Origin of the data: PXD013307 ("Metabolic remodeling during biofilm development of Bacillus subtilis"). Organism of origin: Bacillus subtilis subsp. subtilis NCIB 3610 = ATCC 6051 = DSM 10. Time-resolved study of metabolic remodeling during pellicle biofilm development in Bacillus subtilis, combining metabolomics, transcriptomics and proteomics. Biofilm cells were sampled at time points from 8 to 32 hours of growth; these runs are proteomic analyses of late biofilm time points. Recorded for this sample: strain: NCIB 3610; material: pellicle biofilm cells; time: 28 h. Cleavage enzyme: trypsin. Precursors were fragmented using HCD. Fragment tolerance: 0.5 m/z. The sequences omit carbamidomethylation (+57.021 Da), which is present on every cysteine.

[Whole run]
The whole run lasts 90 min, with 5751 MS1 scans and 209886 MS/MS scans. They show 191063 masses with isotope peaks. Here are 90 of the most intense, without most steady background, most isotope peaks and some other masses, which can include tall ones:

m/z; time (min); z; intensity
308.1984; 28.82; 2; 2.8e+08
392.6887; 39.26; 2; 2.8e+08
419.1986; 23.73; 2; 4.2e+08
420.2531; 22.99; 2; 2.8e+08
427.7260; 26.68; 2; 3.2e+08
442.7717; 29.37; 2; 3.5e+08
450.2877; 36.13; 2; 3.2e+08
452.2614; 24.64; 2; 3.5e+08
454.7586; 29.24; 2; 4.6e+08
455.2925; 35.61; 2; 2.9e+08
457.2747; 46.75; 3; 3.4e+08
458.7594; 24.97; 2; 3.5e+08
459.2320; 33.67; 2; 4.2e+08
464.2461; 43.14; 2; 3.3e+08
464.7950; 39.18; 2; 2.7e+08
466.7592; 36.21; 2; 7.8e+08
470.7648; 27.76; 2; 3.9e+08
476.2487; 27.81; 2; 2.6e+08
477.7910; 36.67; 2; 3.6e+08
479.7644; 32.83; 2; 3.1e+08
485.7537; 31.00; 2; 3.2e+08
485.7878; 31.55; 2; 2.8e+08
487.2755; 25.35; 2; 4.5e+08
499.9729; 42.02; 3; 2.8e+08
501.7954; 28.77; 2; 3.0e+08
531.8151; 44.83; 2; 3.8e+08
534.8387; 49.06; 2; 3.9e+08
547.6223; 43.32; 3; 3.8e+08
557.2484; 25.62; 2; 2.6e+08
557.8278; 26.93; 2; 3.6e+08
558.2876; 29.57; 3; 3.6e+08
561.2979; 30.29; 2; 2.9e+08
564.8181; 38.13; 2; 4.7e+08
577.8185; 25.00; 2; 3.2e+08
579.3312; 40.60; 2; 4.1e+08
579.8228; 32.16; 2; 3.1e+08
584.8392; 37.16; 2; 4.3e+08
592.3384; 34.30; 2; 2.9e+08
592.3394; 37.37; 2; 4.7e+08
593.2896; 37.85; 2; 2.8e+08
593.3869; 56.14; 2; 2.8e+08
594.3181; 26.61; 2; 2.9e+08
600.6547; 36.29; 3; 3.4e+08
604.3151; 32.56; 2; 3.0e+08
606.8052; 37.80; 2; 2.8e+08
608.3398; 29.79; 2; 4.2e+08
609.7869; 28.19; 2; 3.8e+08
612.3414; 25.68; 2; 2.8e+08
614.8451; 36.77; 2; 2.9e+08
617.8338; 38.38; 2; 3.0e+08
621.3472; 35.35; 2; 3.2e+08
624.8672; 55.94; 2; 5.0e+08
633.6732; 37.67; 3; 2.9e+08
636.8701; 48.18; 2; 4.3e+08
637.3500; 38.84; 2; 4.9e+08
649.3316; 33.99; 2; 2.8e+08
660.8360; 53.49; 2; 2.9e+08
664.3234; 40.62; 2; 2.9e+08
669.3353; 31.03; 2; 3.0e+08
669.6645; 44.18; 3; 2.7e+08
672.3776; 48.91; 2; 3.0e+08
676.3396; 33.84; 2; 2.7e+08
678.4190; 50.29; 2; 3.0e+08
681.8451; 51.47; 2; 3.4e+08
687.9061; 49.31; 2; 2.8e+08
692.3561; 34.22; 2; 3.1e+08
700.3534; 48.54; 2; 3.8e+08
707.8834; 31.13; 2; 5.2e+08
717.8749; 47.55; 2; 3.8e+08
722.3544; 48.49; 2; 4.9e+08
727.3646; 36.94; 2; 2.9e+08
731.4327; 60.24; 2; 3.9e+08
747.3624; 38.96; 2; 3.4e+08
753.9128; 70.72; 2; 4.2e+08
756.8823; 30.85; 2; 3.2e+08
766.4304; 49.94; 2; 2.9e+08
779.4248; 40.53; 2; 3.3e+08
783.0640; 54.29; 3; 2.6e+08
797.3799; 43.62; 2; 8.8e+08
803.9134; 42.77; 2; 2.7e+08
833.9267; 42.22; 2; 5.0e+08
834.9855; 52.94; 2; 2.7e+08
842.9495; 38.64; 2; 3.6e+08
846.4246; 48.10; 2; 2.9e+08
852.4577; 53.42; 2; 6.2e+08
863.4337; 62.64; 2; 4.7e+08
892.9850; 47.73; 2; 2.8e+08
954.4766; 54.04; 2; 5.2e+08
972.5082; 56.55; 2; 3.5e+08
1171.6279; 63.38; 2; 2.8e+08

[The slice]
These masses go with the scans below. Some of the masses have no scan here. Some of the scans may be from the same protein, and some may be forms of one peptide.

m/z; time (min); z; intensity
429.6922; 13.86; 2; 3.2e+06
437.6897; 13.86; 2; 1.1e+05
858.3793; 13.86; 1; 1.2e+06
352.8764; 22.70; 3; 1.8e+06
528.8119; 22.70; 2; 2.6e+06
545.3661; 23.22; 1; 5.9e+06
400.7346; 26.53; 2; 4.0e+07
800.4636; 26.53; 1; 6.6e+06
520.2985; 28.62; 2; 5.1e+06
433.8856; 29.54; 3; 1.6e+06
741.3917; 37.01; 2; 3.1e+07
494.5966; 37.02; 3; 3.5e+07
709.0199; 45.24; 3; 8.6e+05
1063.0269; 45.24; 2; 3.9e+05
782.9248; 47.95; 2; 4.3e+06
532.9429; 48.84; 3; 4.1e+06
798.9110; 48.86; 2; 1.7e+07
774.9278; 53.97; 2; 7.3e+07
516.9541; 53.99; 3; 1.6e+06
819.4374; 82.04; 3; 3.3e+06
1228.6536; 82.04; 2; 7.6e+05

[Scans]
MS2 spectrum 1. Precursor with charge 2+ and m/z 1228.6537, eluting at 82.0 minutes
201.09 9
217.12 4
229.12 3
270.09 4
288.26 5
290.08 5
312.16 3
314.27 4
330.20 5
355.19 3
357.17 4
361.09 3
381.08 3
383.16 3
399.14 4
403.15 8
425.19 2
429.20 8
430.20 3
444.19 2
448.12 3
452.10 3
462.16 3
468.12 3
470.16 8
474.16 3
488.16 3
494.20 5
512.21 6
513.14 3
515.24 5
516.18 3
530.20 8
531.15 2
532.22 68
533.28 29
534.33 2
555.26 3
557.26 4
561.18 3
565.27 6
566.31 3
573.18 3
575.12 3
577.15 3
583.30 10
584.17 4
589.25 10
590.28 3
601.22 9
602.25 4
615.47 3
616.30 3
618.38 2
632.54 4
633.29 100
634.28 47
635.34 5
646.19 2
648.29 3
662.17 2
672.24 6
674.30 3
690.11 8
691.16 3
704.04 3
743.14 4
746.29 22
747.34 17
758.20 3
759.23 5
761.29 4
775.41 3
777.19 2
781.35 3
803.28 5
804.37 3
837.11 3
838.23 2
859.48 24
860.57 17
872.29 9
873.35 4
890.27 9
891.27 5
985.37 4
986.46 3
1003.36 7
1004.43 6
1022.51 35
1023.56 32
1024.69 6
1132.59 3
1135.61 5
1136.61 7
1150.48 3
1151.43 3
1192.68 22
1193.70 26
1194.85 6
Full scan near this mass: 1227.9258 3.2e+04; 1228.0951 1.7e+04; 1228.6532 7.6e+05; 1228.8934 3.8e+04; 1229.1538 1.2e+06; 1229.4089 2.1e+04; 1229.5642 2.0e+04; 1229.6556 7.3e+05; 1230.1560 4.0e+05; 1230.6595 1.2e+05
Top hit: SLLDTACELFNGIYLITPFLR (prob. 99%)
Interpreted peaks: y5 633.29, y4 532.22, y5 M+1 634.28, y8 1022.51, y4 M+1 533.28, y7 859.48, y6 746.29, y10 1192.68, y7 M+1 860.57, b6-H2O 583.30, b2 201.09, b8 890.27, b6 601.22, b8-H2O 872.29, b4 429.20, b5 530.20, b9 1003.36, b5-H2O 512.21, y9 1135.61, y2 288.26, b8 M+1 891.27, y4-NH3 515.24, b3 314.27, b9-H2O 985.37, b8-H2O M+1 873.35, b7 761.29, y2-H2O 270.09, b6 M+1 602.25, b6-H2O M+1 584.17, b9-H2O M+1 986.46, b10 1150.48, b5-H2O M+1 513.14, b4 M+1 430.20, b5 M+1 531.15

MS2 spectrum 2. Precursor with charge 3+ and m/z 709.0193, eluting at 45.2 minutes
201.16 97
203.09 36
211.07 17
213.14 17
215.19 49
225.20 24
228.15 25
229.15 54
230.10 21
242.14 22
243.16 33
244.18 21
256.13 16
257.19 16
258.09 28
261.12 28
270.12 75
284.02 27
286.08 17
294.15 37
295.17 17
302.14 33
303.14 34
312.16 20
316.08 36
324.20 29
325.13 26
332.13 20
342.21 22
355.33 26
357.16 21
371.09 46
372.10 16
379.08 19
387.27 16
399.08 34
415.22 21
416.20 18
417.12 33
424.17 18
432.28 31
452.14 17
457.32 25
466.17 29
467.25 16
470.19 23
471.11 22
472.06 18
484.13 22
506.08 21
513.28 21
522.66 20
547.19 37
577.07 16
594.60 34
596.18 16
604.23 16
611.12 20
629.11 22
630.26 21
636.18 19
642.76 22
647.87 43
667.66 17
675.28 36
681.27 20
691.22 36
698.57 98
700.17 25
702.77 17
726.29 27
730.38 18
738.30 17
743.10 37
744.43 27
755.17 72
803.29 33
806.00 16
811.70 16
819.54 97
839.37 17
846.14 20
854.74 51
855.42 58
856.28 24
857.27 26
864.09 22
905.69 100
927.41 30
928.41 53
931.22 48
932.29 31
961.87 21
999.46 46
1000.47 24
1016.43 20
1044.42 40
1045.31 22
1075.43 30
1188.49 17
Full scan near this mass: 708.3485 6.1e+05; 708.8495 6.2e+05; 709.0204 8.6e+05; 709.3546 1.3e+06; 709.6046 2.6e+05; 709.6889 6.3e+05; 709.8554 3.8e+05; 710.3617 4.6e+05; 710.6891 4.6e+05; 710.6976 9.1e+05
Top hit: SDLTAELTSYIQQKDEQR (prob. 99%)
Interpreted peaks: y15++ 905.69, y11++ 698.57, y13++ 819.54, y12++ 755.17, y14++ 855.42, y10++ 647.87, y8 1044.42, y4 547.19, y5 675.28, b3 316.08, b2 203.09, y2 303.14, b4 417.12, y6 803.29, y3 or y10+++ 432.28, y7++ or y11+++ 466.17, b13++ 726.29, b5-H2O 470.19, y8 M+1 1045.31, y16++ 961.87, b7 730.38, y2-NH3 286.08, y9++ or y15+++ 604.23

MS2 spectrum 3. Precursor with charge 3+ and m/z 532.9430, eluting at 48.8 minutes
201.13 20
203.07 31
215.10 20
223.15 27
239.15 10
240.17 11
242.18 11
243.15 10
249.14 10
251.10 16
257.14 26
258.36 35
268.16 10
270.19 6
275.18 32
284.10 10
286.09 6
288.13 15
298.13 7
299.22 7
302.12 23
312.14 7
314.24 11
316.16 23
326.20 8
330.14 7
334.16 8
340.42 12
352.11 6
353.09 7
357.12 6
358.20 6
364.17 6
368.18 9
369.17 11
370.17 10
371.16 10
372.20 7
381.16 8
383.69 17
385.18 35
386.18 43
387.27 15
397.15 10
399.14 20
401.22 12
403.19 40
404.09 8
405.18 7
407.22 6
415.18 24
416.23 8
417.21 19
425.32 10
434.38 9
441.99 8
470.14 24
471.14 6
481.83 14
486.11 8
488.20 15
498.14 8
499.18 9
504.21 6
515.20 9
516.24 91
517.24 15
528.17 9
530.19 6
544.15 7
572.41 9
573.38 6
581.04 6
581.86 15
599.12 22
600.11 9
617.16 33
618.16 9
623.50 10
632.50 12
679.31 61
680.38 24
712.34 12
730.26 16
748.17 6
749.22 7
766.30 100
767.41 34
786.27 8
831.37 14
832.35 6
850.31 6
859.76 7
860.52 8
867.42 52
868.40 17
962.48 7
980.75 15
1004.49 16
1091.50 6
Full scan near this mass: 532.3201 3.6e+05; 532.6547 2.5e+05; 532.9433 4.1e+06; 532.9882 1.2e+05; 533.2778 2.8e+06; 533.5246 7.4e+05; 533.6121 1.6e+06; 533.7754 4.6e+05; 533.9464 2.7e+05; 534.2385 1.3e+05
Against scan 2, this peptide measures about 528.23 Da lighter. Shared peaks include that scan's b2, b3, b4 and b7. Shifted by that mass, divided by the ion's charge: scan 2's y6 to 275.18 (y2 here), y8 to 516.24 (y4 here), y10++ to 383.69 (y6++ here), y11++ to 434.38 (y7++ here).
Top hit: SDLTAELTSYIQQK (prob. 99%)
Interpreted peaks: y6 766.30, y4 516.24, y5 679.31, y7 867.42, y3-NH3 386.18, y3 403.19, y3-H2O 385.18, y6 M+1 767.41, b6 617.16, y2 275.18, b2 203.07, y2-H2O 257.14, y5 M+1 680.38, b5-H2O 470.14, b3 316.16, b4-H2O 399.14, b4 417.21, y7 M+1 868.40, y6++ 383.69, b7 730.26, a3 288.13, b5 488.20, y4 M+1 517.24, y3-NH3 M+1 387.27, b8 831.37, b7-H2O 712.34, y7++ 434.38, b6 M+1 618.16, y3 M+1 404.09, b3-H2O 298.13, y8-H2O 962.48, b8 M+1 832.35, b5-H2O M+1 471.14, b8-H2O++ 407.22, y9-H2O 1091.50

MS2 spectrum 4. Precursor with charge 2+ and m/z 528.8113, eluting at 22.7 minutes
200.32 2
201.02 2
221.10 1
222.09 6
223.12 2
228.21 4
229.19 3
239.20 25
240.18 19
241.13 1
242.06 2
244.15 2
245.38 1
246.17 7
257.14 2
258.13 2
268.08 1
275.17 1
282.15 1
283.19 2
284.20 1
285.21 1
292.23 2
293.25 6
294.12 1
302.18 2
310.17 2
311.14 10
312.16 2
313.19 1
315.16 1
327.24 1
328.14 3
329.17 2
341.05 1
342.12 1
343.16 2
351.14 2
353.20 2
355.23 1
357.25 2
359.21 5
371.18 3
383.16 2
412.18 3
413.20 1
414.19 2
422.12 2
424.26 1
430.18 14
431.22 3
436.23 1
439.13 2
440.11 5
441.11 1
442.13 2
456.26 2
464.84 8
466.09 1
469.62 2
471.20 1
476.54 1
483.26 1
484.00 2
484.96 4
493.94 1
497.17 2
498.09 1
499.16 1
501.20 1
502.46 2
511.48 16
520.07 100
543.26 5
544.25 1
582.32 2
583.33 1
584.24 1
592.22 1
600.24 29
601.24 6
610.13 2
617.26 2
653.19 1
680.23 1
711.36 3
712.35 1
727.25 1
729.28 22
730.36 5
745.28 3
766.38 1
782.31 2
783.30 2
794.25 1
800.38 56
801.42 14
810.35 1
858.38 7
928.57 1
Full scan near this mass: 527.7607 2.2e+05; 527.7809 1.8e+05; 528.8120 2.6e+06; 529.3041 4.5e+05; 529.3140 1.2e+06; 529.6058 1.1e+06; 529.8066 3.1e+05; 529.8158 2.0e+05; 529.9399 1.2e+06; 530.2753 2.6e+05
Top hit: QKAEGLAIAR (prob. 99%)
Interpreted peaks: precursor-H2O++ 520.07, y8 800.38, y6 600.24, b2-H2O 239.20, y7 729.28, y4 430.18, y8 M+1 801.42, b3-NH3 311.14, y9++ 464.84, y2 246.17, y6 M+1 601.24, y5 543.26, b4-NH3 440.11, y3 359.21, y7 M+1 730.36, b3 328.14, y7-H2O 711.36, y4 M+1 431.22, y4-H2O 412.18, b4-H2O 439.13, y6-H2O 582.32, b2 257.14, y5 M+1 544.25, b4-NH3 M+1 441.11, y6-H2O M+1 583.33

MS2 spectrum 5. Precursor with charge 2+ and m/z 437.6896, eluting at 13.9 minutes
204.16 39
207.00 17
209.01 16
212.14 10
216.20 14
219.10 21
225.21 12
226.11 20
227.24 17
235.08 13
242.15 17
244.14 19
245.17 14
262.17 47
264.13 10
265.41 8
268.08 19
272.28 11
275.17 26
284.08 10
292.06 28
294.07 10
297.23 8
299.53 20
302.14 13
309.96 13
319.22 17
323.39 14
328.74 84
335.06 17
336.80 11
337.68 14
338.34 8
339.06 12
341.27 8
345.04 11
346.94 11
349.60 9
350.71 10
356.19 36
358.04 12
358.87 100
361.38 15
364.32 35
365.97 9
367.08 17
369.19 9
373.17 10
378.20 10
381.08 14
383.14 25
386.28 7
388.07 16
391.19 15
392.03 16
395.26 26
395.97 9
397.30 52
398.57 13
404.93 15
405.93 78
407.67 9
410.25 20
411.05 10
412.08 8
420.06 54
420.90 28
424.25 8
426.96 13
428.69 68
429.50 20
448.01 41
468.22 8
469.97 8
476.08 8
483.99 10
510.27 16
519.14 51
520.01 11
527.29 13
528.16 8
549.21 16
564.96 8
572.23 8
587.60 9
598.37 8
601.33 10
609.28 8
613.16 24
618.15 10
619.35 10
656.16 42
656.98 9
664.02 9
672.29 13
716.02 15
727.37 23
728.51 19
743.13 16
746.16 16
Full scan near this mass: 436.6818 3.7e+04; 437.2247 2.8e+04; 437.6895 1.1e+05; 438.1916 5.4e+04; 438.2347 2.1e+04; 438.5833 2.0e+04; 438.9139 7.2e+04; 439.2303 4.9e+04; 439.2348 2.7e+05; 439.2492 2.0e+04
Top hit: M(+15.99)AHAGEDK (prob. 99%)
Interpreted peaks: y6++ 328.74, precursor-H2O++ 428.69, y5 519.14, y2 262.17, y6 656.16, y4 448.01, b3 356.19, y7++ 364.32, b6 613.16, y7 727.37, b2 219.10, y3 391.19, y5 M+1 520.01, y6 M+1 656.98

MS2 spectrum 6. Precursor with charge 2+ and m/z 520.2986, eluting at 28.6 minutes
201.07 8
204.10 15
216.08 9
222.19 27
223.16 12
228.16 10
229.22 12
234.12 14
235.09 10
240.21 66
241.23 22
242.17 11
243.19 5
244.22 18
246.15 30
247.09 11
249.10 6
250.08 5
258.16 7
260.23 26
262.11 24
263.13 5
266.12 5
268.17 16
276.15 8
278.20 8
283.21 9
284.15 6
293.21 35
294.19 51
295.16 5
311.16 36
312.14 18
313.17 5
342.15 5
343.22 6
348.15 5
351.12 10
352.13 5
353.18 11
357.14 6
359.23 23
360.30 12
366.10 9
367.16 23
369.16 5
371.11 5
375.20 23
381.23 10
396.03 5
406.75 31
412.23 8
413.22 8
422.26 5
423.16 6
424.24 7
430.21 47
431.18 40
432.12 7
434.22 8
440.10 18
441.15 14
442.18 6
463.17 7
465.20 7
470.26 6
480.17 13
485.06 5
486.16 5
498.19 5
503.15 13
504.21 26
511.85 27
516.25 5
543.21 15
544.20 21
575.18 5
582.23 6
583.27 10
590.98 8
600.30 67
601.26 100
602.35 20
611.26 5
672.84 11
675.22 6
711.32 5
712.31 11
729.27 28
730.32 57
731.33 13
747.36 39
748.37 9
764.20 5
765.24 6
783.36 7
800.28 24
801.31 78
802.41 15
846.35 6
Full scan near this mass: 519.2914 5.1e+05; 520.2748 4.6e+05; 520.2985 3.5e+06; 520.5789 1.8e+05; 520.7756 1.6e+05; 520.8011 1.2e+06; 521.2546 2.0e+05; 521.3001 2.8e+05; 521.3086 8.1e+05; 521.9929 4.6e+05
Against scan 4, the neutral mass is about 17.03 Da lighter. Shared peaks include scan 4's y2, y3, y4, y5, y6, y7 and y8. Shifted by that mass: that scan's b2 to 240.21, b3 to 311.16.
Top hit: (-17.03)-QKAEGLAIAR (prob. 99%)
Interpreted peaks: y6 600.30, b2 240.21, b3-NH3 294.19, y4 430.21, b3 311.16, b3-H2O 293.21, y2 246.15, y7 729.27, y8 800.28, y3 359.23, b4 440.10, y5 543.21, b5-NH3 480.17, y6-NH3 583.27, a3 283.21, a4 or y4-H2O 412.23, y8-NH3 783.36, b4-NH3 423.16, b4-H2O 422.26, y7-H2O 711.32, y3-NH3 342.15

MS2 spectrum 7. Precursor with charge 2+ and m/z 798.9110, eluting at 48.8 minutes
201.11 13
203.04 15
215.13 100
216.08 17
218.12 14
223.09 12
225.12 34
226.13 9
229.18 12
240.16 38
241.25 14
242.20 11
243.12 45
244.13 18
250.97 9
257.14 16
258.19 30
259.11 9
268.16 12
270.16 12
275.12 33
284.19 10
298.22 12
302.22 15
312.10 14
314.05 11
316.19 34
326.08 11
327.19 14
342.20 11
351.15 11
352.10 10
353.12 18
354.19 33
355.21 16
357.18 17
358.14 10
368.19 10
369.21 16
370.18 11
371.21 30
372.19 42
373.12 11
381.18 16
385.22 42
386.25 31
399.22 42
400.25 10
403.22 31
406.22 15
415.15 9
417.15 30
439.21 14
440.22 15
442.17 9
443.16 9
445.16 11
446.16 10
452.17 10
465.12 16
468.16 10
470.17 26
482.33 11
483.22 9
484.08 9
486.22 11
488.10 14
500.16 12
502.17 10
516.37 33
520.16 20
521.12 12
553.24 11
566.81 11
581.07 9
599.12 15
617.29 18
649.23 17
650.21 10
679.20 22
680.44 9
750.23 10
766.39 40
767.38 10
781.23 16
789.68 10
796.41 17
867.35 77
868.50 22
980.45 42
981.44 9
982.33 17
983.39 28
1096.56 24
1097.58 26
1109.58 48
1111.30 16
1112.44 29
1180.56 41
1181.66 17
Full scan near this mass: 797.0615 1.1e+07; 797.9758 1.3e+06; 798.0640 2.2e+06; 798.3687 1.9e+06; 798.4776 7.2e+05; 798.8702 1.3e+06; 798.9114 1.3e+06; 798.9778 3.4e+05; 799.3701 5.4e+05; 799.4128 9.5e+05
The same neutral mass as scan 3, in a different charge state and at about the same time. The peaks in common include that scan's b5, b6, y2, y3, y4, y5, y6 and y7.
Top hit: SDLTAELTSYIQQK (prob. 99%)
Interpreted peaks: y7 867.35, y9 1109.58, y8 980.45, y3-H2O 385.22, b4-H2O 399.22, y10 1180.56, y6 766.39, b3 316.19, y2 275.12, y4 516.37, y3 403.22, b4 417.15, b5-H2O 470.17, y7 M+1 868.50, y5 679.20, b6 617.29, y10 M+1 1181.66, y2-H2O 257.14, b2 203.04, b5 488.10, b4-H2O M+1 400.25, y6 M+1 767.38, y8 M+1 981.44

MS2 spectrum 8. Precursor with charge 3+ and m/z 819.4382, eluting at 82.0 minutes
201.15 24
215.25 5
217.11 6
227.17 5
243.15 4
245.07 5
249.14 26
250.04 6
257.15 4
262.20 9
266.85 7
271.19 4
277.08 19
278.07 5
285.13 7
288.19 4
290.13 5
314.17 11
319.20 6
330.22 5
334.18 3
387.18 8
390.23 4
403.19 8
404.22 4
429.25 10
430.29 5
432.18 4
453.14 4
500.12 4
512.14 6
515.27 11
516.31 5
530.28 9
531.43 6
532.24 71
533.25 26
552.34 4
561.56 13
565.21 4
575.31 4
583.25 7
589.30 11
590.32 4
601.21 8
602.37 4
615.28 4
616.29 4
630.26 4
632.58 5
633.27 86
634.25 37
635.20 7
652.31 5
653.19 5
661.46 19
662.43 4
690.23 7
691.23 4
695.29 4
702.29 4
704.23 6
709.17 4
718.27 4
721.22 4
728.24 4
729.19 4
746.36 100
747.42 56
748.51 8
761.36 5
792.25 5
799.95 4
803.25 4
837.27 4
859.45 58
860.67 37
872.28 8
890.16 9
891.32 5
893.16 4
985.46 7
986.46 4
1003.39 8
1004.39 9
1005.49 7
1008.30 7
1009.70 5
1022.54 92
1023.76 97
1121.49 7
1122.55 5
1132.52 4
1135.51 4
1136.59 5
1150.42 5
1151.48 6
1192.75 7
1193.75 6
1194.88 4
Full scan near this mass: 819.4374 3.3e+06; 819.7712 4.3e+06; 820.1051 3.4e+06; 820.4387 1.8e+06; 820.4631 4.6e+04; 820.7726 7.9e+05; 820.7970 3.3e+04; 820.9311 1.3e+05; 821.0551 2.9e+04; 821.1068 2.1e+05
Same neutral mass as scan 1, at another charge and at about the same time. Recurring here: that scan's b9, b10, y2, y4, y5, y6, y7 and y8.
Top hit: SLLDTACELFNGIYLITPFLR (prob. 99%)
Interpreted peaks: y6 746.36, y8 1022.54, y5 633.27, y4 532.24, y7 859.45, y6 M+1 747.42, y5 M+1 634.25, y4 M+1 533.25, b2 201.15, b12++ 661.46, b3 314.17, y4-NH3 515.27, b4 429.25, b5 530.28, b9 1003.39, b6 601.21, b8-H2O 872.28, b6-H2O 583.25, b7 761.36, b10 1150.42, y5-NH3 616.29, y2 288.19, b6 M+1 602.37, y5-H2O 615.28

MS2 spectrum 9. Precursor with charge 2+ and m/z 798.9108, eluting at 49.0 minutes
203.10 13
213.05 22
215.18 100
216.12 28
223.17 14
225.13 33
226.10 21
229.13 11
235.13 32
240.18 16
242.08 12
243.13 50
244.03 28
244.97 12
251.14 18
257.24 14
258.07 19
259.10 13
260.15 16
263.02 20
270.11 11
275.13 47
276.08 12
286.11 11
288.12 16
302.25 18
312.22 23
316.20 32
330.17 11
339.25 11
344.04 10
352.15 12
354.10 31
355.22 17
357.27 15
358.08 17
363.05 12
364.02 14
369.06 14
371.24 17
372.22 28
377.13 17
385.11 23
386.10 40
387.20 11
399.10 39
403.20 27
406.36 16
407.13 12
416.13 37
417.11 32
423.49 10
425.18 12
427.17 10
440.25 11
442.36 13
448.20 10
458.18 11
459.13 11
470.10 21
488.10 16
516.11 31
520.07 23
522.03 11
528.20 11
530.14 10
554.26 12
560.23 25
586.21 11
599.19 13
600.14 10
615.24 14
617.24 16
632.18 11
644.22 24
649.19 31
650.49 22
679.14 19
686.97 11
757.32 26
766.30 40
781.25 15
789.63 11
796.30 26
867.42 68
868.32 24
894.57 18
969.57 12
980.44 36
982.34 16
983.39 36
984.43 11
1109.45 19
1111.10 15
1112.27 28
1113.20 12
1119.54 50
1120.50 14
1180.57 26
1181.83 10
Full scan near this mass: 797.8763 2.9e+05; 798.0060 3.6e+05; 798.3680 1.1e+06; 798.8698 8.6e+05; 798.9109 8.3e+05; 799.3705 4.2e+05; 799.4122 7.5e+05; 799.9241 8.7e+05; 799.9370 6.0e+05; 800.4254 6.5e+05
The same neutral mass as scan 3, at another charge and at about the same time. Shared peaks include scan 3's b3, b5, b6, y2, y3, y4, y6 and y7.
Top hit: SDLTAELTSYIQQK (prob. 99%)
Interpreted peaks: y7 867.42, y2 275.13, y6 766.30, b4-H2O 399.10, y8 980.44, b3 316.20, y4 516.11, y3 403.20, y10 1180.57, y7 M+1 868.32, b5-H2O 470.10, y9 1109.45, y2-NH3 258.07, a3 288.12, b6 617.24, b5 488.10, b6-H2O 599.19, b2 203.10

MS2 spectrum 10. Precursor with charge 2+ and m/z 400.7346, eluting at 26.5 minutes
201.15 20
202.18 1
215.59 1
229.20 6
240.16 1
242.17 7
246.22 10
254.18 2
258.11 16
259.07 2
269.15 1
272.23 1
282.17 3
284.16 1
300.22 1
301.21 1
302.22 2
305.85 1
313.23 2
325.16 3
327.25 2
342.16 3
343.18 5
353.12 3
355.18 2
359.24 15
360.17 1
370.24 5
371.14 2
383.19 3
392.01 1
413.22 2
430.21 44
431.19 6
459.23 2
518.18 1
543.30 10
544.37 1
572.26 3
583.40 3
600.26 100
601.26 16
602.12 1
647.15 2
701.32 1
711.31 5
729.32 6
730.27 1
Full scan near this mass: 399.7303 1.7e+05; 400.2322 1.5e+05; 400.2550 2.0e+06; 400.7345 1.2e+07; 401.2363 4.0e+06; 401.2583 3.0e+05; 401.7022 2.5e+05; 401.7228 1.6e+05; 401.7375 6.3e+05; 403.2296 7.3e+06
Relative to scan 4, this peptide measures about 256.15 Da lighter. Shared peaks include that scan's y2, y3, y4, y5, y6 and y7.
Top hit: AEGLAIAR (prob. 99%)
Interpreted peaks: y6 600.26, y4 430.21, b2 201.15, b3 258.11, y6 M+1 601.26, y3 359.24, y5 543.30, y2 246.22, y7 729.32, y2-NH3 229.20, y4 M+1 431.19, a4 343.18, y7-H2O 711.31, b4-H2O 353.12, y6-NH3 583.40, y3-NH3 342.16, y3 M+1 360.17, y7 M+1 730.27, y5 M+1 544.37

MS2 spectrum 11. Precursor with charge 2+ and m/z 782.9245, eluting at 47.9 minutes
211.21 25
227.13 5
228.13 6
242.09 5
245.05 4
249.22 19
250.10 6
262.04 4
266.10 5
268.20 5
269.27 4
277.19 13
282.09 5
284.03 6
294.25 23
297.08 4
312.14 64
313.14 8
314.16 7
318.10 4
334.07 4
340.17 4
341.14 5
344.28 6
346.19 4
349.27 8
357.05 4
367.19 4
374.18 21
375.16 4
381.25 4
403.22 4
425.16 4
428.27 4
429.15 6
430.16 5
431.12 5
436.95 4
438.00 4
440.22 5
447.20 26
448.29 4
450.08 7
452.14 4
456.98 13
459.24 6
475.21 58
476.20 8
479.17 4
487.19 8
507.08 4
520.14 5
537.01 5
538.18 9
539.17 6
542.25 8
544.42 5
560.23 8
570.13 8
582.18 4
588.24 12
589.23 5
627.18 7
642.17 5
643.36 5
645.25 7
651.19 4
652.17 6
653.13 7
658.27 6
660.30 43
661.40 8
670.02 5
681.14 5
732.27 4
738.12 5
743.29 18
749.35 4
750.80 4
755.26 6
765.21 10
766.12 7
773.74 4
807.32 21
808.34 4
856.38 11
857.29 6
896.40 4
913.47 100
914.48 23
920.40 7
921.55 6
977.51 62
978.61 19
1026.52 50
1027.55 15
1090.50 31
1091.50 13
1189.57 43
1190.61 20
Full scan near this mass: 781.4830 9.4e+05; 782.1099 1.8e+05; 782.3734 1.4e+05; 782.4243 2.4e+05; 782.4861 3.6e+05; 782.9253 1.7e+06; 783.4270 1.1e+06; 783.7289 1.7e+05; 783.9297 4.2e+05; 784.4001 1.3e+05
Top hit: TPIYIGIM(+15.99)PLTSSR (prob. 99%)
Interpreted peaks: b3 312.14, y9 977.51, b4 475.21, y6 660.30, y10 1090.50, a4 447.20, b3-H2O 294.25, y7 807.32, y9 M+1 978.61, y10 M+1 1091.50, b5 588.24, y6 M+1 661.40, b4 M+1 476.20, a5 560.23, y3 349.27, y4 450.08, y8 920.40, b6 645.25, b5 M+1 589.23, y7 M+1 808.34, y2-NH3 245.05, y2 262.04

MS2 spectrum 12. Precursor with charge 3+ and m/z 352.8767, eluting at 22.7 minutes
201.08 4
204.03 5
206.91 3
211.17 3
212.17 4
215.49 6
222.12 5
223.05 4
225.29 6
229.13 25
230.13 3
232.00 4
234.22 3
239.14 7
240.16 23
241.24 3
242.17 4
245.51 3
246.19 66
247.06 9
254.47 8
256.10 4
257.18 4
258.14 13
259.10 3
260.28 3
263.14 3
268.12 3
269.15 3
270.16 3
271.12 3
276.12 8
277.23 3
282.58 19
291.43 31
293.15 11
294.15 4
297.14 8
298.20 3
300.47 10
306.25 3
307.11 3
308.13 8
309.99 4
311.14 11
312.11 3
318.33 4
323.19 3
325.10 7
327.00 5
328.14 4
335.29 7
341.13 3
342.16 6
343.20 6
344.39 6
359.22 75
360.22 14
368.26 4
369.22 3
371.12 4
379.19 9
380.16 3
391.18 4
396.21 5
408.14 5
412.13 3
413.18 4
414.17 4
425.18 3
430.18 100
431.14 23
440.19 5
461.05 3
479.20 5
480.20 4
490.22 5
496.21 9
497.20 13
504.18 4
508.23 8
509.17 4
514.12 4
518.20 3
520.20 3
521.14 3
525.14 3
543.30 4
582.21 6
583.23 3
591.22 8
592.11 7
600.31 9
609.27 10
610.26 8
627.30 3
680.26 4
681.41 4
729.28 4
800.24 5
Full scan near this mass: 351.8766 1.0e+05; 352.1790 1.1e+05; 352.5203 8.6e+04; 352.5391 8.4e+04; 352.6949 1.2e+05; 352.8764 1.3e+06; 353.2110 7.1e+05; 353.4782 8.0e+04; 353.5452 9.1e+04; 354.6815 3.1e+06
Same neutral mass as scan 4, in a different charge state and at about the same time. Recurring here: scan 4's y2, y3, y4, y5 and y6.
Top hit: QKAEGLAIAR (prob. 99%)
Interpreted peaks: y4 430.18, y3 359.22, y2 246.19, b2-NH3 240.16, y4 M+1 431.14, y3 M+1 360.22, b3-NH3 311.14, b6-H2O 609.27, y6++ 300.47, y6 600.31, b5-H2O 496.21, y5 543.30, b6 627.30

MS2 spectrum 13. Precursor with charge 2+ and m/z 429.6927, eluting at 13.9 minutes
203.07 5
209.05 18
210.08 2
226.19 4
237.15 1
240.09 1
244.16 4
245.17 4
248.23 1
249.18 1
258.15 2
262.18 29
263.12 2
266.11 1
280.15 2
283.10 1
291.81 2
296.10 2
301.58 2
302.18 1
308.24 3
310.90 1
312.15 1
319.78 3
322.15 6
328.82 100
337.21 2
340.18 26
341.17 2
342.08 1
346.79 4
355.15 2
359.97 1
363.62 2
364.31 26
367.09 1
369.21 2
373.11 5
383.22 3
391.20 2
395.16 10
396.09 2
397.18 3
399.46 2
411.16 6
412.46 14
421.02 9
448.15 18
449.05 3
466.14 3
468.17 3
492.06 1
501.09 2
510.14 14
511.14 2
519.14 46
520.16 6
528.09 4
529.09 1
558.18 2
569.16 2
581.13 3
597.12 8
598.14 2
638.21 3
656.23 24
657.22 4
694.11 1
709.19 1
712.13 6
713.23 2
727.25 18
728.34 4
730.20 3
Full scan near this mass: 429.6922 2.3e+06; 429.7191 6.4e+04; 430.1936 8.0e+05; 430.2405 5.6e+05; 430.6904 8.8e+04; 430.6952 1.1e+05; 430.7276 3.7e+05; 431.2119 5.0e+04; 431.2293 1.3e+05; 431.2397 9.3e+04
Compared with scan 5, the neutral mass is about 15.99 Da lighter. Recurring here: that scan's y2, y4, y5, y6, y6++, y7 and y7++. Moved by the same mass: that scan's b2 to 203.07, b3 to 340.18, b6 to 597.12.
Top hit: MAHAGEDK (prob. 99%)
Interpreted peaks: y6++ 328.82, y5 519.14, y2 262.18, y7++ 364.31, b3 340.18, y6 656.23, y7 727.25, y4 448.15, b6 597.12, b4 411.16, y5 M+1 520.16, b3-H2O 322.15, b7 712.13, b2 203.07, y3-H2O 373.11, y7 M+1 728.34, y6 M+1 657.22, y2-H2O 244.16, b5 468.17, y6-H2O 638.21, y4 M+1 449.05, a6 569.16, b6 M+1 598.14, b7 M+1 713.23

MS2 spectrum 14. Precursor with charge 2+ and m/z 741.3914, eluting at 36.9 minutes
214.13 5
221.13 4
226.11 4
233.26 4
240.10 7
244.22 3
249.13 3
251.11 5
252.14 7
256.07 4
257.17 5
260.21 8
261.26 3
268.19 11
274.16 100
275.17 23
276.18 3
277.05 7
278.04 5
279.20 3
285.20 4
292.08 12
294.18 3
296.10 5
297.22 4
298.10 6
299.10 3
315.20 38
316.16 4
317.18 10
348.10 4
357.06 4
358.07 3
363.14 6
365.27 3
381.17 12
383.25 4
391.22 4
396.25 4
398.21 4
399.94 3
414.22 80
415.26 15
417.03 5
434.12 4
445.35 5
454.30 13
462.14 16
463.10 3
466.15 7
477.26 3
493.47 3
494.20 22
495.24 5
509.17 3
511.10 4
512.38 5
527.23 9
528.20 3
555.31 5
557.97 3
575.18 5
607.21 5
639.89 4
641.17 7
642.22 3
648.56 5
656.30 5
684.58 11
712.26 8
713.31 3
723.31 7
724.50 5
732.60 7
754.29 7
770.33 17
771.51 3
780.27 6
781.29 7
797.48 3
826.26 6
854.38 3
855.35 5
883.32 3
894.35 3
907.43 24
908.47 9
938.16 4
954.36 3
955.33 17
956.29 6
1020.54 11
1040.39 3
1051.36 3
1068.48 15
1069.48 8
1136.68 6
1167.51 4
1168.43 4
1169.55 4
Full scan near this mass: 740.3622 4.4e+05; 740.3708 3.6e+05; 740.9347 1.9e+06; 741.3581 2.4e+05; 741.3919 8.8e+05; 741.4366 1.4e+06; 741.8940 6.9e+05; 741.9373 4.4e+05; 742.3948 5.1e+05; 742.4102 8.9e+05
Top hit: NAEFIHNEIPGIK (prob. 99%)
Interpreted peaks: y4 414.22, b3 315.20, y8 907.43, b8 955.33, y7 770.33, b4 462.14, b9 1068.48, y4 M+1 415.26, y8++ 454.30, y9 1020.54, y12++ 684.58, y3 317.18, y8 M+1 908.47, y5 527.23, y2 260.21, b9 M+1 1069.48, b6 712.26, b7 826.26, b3-NH3 298.10, b8 M+1 956.29, y6 656.30, y10 1167.51, y4-H2O 396.25, a4 434.12, y5 M+1 528.20, b6 M+1 713.31, y7 M+1 771.51, b4 M+1 463.10

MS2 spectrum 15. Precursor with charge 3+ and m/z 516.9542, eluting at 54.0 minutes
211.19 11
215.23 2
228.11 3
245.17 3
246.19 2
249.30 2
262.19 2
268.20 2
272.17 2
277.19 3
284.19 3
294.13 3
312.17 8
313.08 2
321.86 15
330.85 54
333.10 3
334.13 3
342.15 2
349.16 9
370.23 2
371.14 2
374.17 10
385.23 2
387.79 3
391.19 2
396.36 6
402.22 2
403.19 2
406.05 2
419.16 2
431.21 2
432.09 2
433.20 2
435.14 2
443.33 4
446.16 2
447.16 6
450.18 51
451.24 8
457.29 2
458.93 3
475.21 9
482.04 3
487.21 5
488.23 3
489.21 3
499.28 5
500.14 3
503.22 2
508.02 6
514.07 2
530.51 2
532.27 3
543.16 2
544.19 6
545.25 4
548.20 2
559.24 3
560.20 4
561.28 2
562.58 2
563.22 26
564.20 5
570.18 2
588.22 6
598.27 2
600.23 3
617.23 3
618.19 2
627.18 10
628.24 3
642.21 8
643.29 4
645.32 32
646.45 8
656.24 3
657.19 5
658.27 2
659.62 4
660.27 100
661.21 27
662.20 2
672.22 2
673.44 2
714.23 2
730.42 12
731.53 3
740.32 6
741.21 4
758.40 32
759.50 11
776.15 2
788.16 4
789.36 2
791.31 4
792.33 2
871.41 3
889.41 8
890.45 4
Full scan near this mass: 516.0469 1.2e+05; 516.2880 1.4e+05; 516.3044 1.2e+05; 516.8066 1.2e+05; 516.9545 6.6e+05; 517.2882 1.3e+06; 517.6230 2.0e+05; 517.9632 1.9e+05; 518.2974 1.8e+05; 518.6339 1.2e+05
Against scan 11, the neutral mass is about 15.99 Da lighter. The peaks in common include that scan's b3, b4, b5, b6, y3, y4 and y6. Shifted by that mass: scan 11's y7 to 791.31.
Top hit: TPIYIGIMPLTSSR (prob. 99%)
Interpreted peaks: y6 660.27, y6++ 330.85, y4 450.18, b6 645.32, b7 758.40, y6 M+1 661.21, y5 563.22, a7 730.42, b7 M+1 759.50, b4 475.21, y3 349.16, b6 M+1 646.45, b3 312.17, y4 M+1 451.24, b8 889.41, b5 588.22, y5 M+1 564.20, y7 791.31, b8 M+1 890.45, b3-H2O 294.13, a3 284.19, y7 M+1 792.33

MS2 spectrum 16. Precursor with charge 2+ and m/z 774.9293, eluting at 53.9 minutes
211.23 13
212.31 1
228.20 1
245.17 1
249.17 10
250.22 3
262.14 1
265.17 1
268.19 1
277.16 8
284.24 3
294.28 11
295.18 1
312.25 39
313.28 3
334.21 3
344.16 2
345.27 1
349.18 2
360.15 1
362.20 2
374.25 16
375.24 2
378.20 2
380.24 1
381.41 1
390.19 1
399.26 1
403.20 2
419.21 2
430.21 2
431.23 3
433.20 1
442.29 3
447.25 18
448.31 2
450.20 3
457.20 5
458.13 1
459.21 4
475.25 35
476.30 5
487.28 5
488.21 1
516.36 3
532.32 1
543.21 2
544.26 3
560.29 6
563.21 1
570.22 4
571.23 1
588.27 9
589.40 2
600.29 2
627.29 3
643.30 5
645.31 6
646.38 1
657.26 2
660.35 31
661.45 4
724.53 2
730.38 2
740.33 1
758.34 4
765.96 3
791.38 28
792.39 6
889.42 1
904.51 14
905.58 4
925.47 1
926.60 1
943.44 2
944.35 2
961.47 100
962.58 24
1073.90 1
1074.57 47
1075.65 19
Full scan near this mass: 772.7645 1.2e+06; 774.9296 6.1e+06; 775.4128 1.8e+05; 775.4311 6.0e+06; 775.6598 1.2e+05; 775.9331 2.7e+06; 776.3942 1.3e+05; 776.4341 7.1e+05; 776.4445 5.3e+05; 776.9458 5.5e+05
Same neutral mass as scan 15, in a different charge state and at about the same time. Shared peaks include that scan's b4, b5, b6, b7, y3, y4, y6 and y7.
Top hit: TPIYIGIMPLTSSR (prob. 99%)
Interpreted peaks: y9 961.47, y10 1074.57, b3 312.25, b4 475.25, y6 660.35, y7 791.38, y9 M+1 962.58, y10 M+1 1075.65, a4 447.25, y8 904.51, b3-H2O 294.28, b5 588.27, b6 645.31, a5 560.29, y7 M+1 792.39, b4-H2O 457.20, y6-NH3 643.30, b4 M+1 476.30, b5-H2O 570.22, y8 M+1 905.58, y6 M+1 661.45, b7 758.34, b6-H2O 627.29, y4 450.20, precursor-H2O++ 765.96, a3 284.24, y3 349.18, a7 730.38, y13++ 724.53, b5 M+1 589.40, b6 M+1 646.38, b4-H2O M+1 458.13, b5-H2O M+1 571.23

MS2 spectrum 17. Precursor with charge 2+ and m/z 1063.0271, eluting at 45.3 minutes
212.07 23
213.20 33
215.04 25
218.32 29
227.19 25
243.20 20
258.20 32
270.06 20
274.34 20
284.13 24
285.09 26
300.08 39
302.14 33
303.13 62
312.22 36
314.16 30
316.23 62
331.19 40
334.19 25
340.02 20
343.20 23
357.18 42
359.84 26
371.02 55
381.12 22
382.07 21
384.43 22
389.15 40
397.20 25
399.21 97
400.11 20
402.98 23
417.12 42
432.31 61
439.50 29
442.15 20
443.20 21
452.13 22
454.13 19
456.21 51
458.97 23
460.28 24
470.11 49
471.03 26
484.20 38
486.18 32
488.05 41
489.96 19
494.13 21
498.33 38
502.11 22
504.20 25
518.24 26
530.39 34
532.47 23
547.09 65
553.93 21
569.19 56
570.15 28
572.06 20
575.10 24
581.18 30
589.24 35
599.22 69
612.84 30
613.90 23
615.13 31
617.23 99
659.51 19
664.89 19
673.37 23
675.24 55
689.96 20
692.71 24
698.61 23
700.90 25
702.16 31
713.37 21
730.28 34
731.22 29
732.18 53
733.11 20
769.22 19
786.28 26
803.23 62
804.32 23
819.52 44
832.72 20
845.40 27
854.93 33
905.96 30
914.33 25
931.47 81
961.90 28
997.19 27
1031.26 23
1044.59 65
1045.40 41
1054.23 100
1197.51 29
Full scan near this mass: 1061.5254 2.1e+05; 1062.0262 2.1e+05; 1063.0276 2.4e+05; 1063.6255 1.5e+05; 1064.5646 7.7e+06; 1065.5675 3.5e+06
Same neutral mass as scan 2, in a different charge state and at about the same time. Recurring here: scan 2's y2, y4, y5, y6, y8, y13++, y14++ and y16++.
Top hit: SDLTAELTSYIQQKDEQR (prob. 99%)
Interpreted peaks: precursor-H2O++ 1054.23, b6 617.23, b4-H2O 399.21, y7 931.47, b6-H2O 599.22, y8 1044.59, y4 547.09, b3 316.23, y6 803.23, y2 303.13, y3 432.31, y5 675.24, b5-H2O 470.11, y13++ 819.52, b4 417.12, b5 488.05, y8 M+1 1045.40, b7 730.28, y14++ 854.93, y16++ 961.90, y2-H2O 285.09, y6-NH3 786.28, y7-NH3 914.33, a5 460.28, y6 M+1 804.32, b4-H2O M+1 400.11

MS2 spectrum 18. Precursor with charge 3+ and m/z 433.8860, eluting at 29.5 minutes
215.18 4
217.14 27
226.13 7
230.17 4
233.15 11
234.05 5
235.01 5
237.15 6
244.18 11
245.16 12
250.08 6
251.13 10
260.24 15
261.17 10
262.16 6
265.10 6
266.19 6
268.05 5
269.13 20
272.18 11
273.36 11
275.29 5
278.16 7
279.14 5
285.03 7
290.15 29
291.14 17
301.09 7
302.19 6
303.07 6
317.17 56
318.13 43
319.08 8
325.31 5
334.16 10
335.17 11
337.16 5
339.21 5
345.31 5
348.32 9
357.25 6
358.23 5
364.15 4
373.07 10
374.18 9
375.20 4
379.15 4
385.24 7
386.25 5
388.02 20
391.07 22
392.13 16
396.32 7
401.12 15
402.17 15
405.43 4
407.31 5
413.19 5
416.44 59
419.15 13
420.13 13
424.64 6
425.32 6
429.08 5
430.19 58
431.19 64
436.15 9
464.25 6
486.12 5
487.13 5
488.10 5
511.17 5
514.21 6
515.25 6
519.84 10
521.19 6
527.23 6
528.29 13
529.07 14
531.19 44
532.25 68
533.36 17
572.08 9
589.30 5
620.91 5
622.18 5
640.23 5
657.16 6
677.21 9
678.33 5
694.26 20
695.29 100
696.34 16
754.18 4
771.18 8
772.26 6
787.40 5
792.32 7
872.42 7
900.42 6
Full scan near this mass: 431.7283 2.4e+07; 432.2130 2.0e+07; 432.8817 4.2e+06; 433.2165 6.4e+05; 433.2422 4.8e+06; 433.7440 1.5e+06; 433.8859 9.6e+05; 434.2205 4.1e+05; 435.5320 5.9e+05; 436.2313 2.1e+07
Top hit: DEQRQNIFLH (prob. 90%)
Interpreted peaks: y3 416.44, a2 217.14, y2 269.13, b4 or y4 529.07, y8++ 528.29, b2 245.16, b3 373.07, y2-H2O 251.13, b5 657.16

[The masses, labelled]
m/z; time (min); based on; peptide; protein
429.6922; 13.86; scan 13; MAHAGEDK; yitJ
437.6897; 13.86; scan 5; M(+15.99)AHAGEDK; yitJ
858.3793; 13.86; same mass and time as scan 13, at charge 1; MAHAGEDK; yitJ
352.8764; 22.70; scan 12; QKAEGLAIAR; yitJ
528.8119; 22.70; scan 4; QKAEGLAIAR; yitJ
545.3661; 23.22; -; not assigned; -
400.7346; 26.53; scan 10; AEGLAIAR; yitJ
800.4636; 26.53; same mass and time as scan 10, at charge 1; AEGLAIAR; yitJ
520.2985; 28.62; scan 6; (-17.03)-QKAEGLAIAR; yitJ
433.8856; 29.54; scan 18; DEQRQNIFLH; yitJ
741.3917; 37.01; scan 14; NAEFIHNEIPGIK; yitJ
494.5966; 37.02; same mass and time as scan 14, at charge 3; NAEFIHNEIPGIK; yitJ
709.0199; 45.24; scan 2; SDLTAELTSYIQQKDEQR; yitJ
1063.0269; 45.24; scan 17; SDLTAELTSYIQQKDEQR; yitJ
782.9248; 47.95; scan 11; TPIYIGIM(+15.99)PLTSSR; yitJ
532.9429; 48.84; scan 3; SDLTAELTSYIQQK; yitJ
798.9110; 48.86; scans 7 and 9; SDLTAELTSYIQQK; yitJ
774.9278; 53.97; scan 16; TPIYIGIMPLTSSR; yitJ
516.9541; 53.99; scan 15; TPIYIGIMPLTSSR; yitJ
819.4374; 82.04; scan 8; SLLDTACELFNGIYLITPFLR; yitJ
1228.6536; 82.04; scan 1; SLLDTACELFNGIYLITPFLR; yitJ

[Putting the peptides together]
- Scans 1, 2, 3, 4, 5, 6, 7, 8, 9, 10, 11, 12, 13, 14, 15, 16, 17 and 18: 9 peptides of Bifunctional homocysteine S-methyltransferase/5,10-methylenetetrahydrofolate reductase (yitJ, O06745). These scans cover residues 513-539, 548-555 and 558-612 of its 612 residues.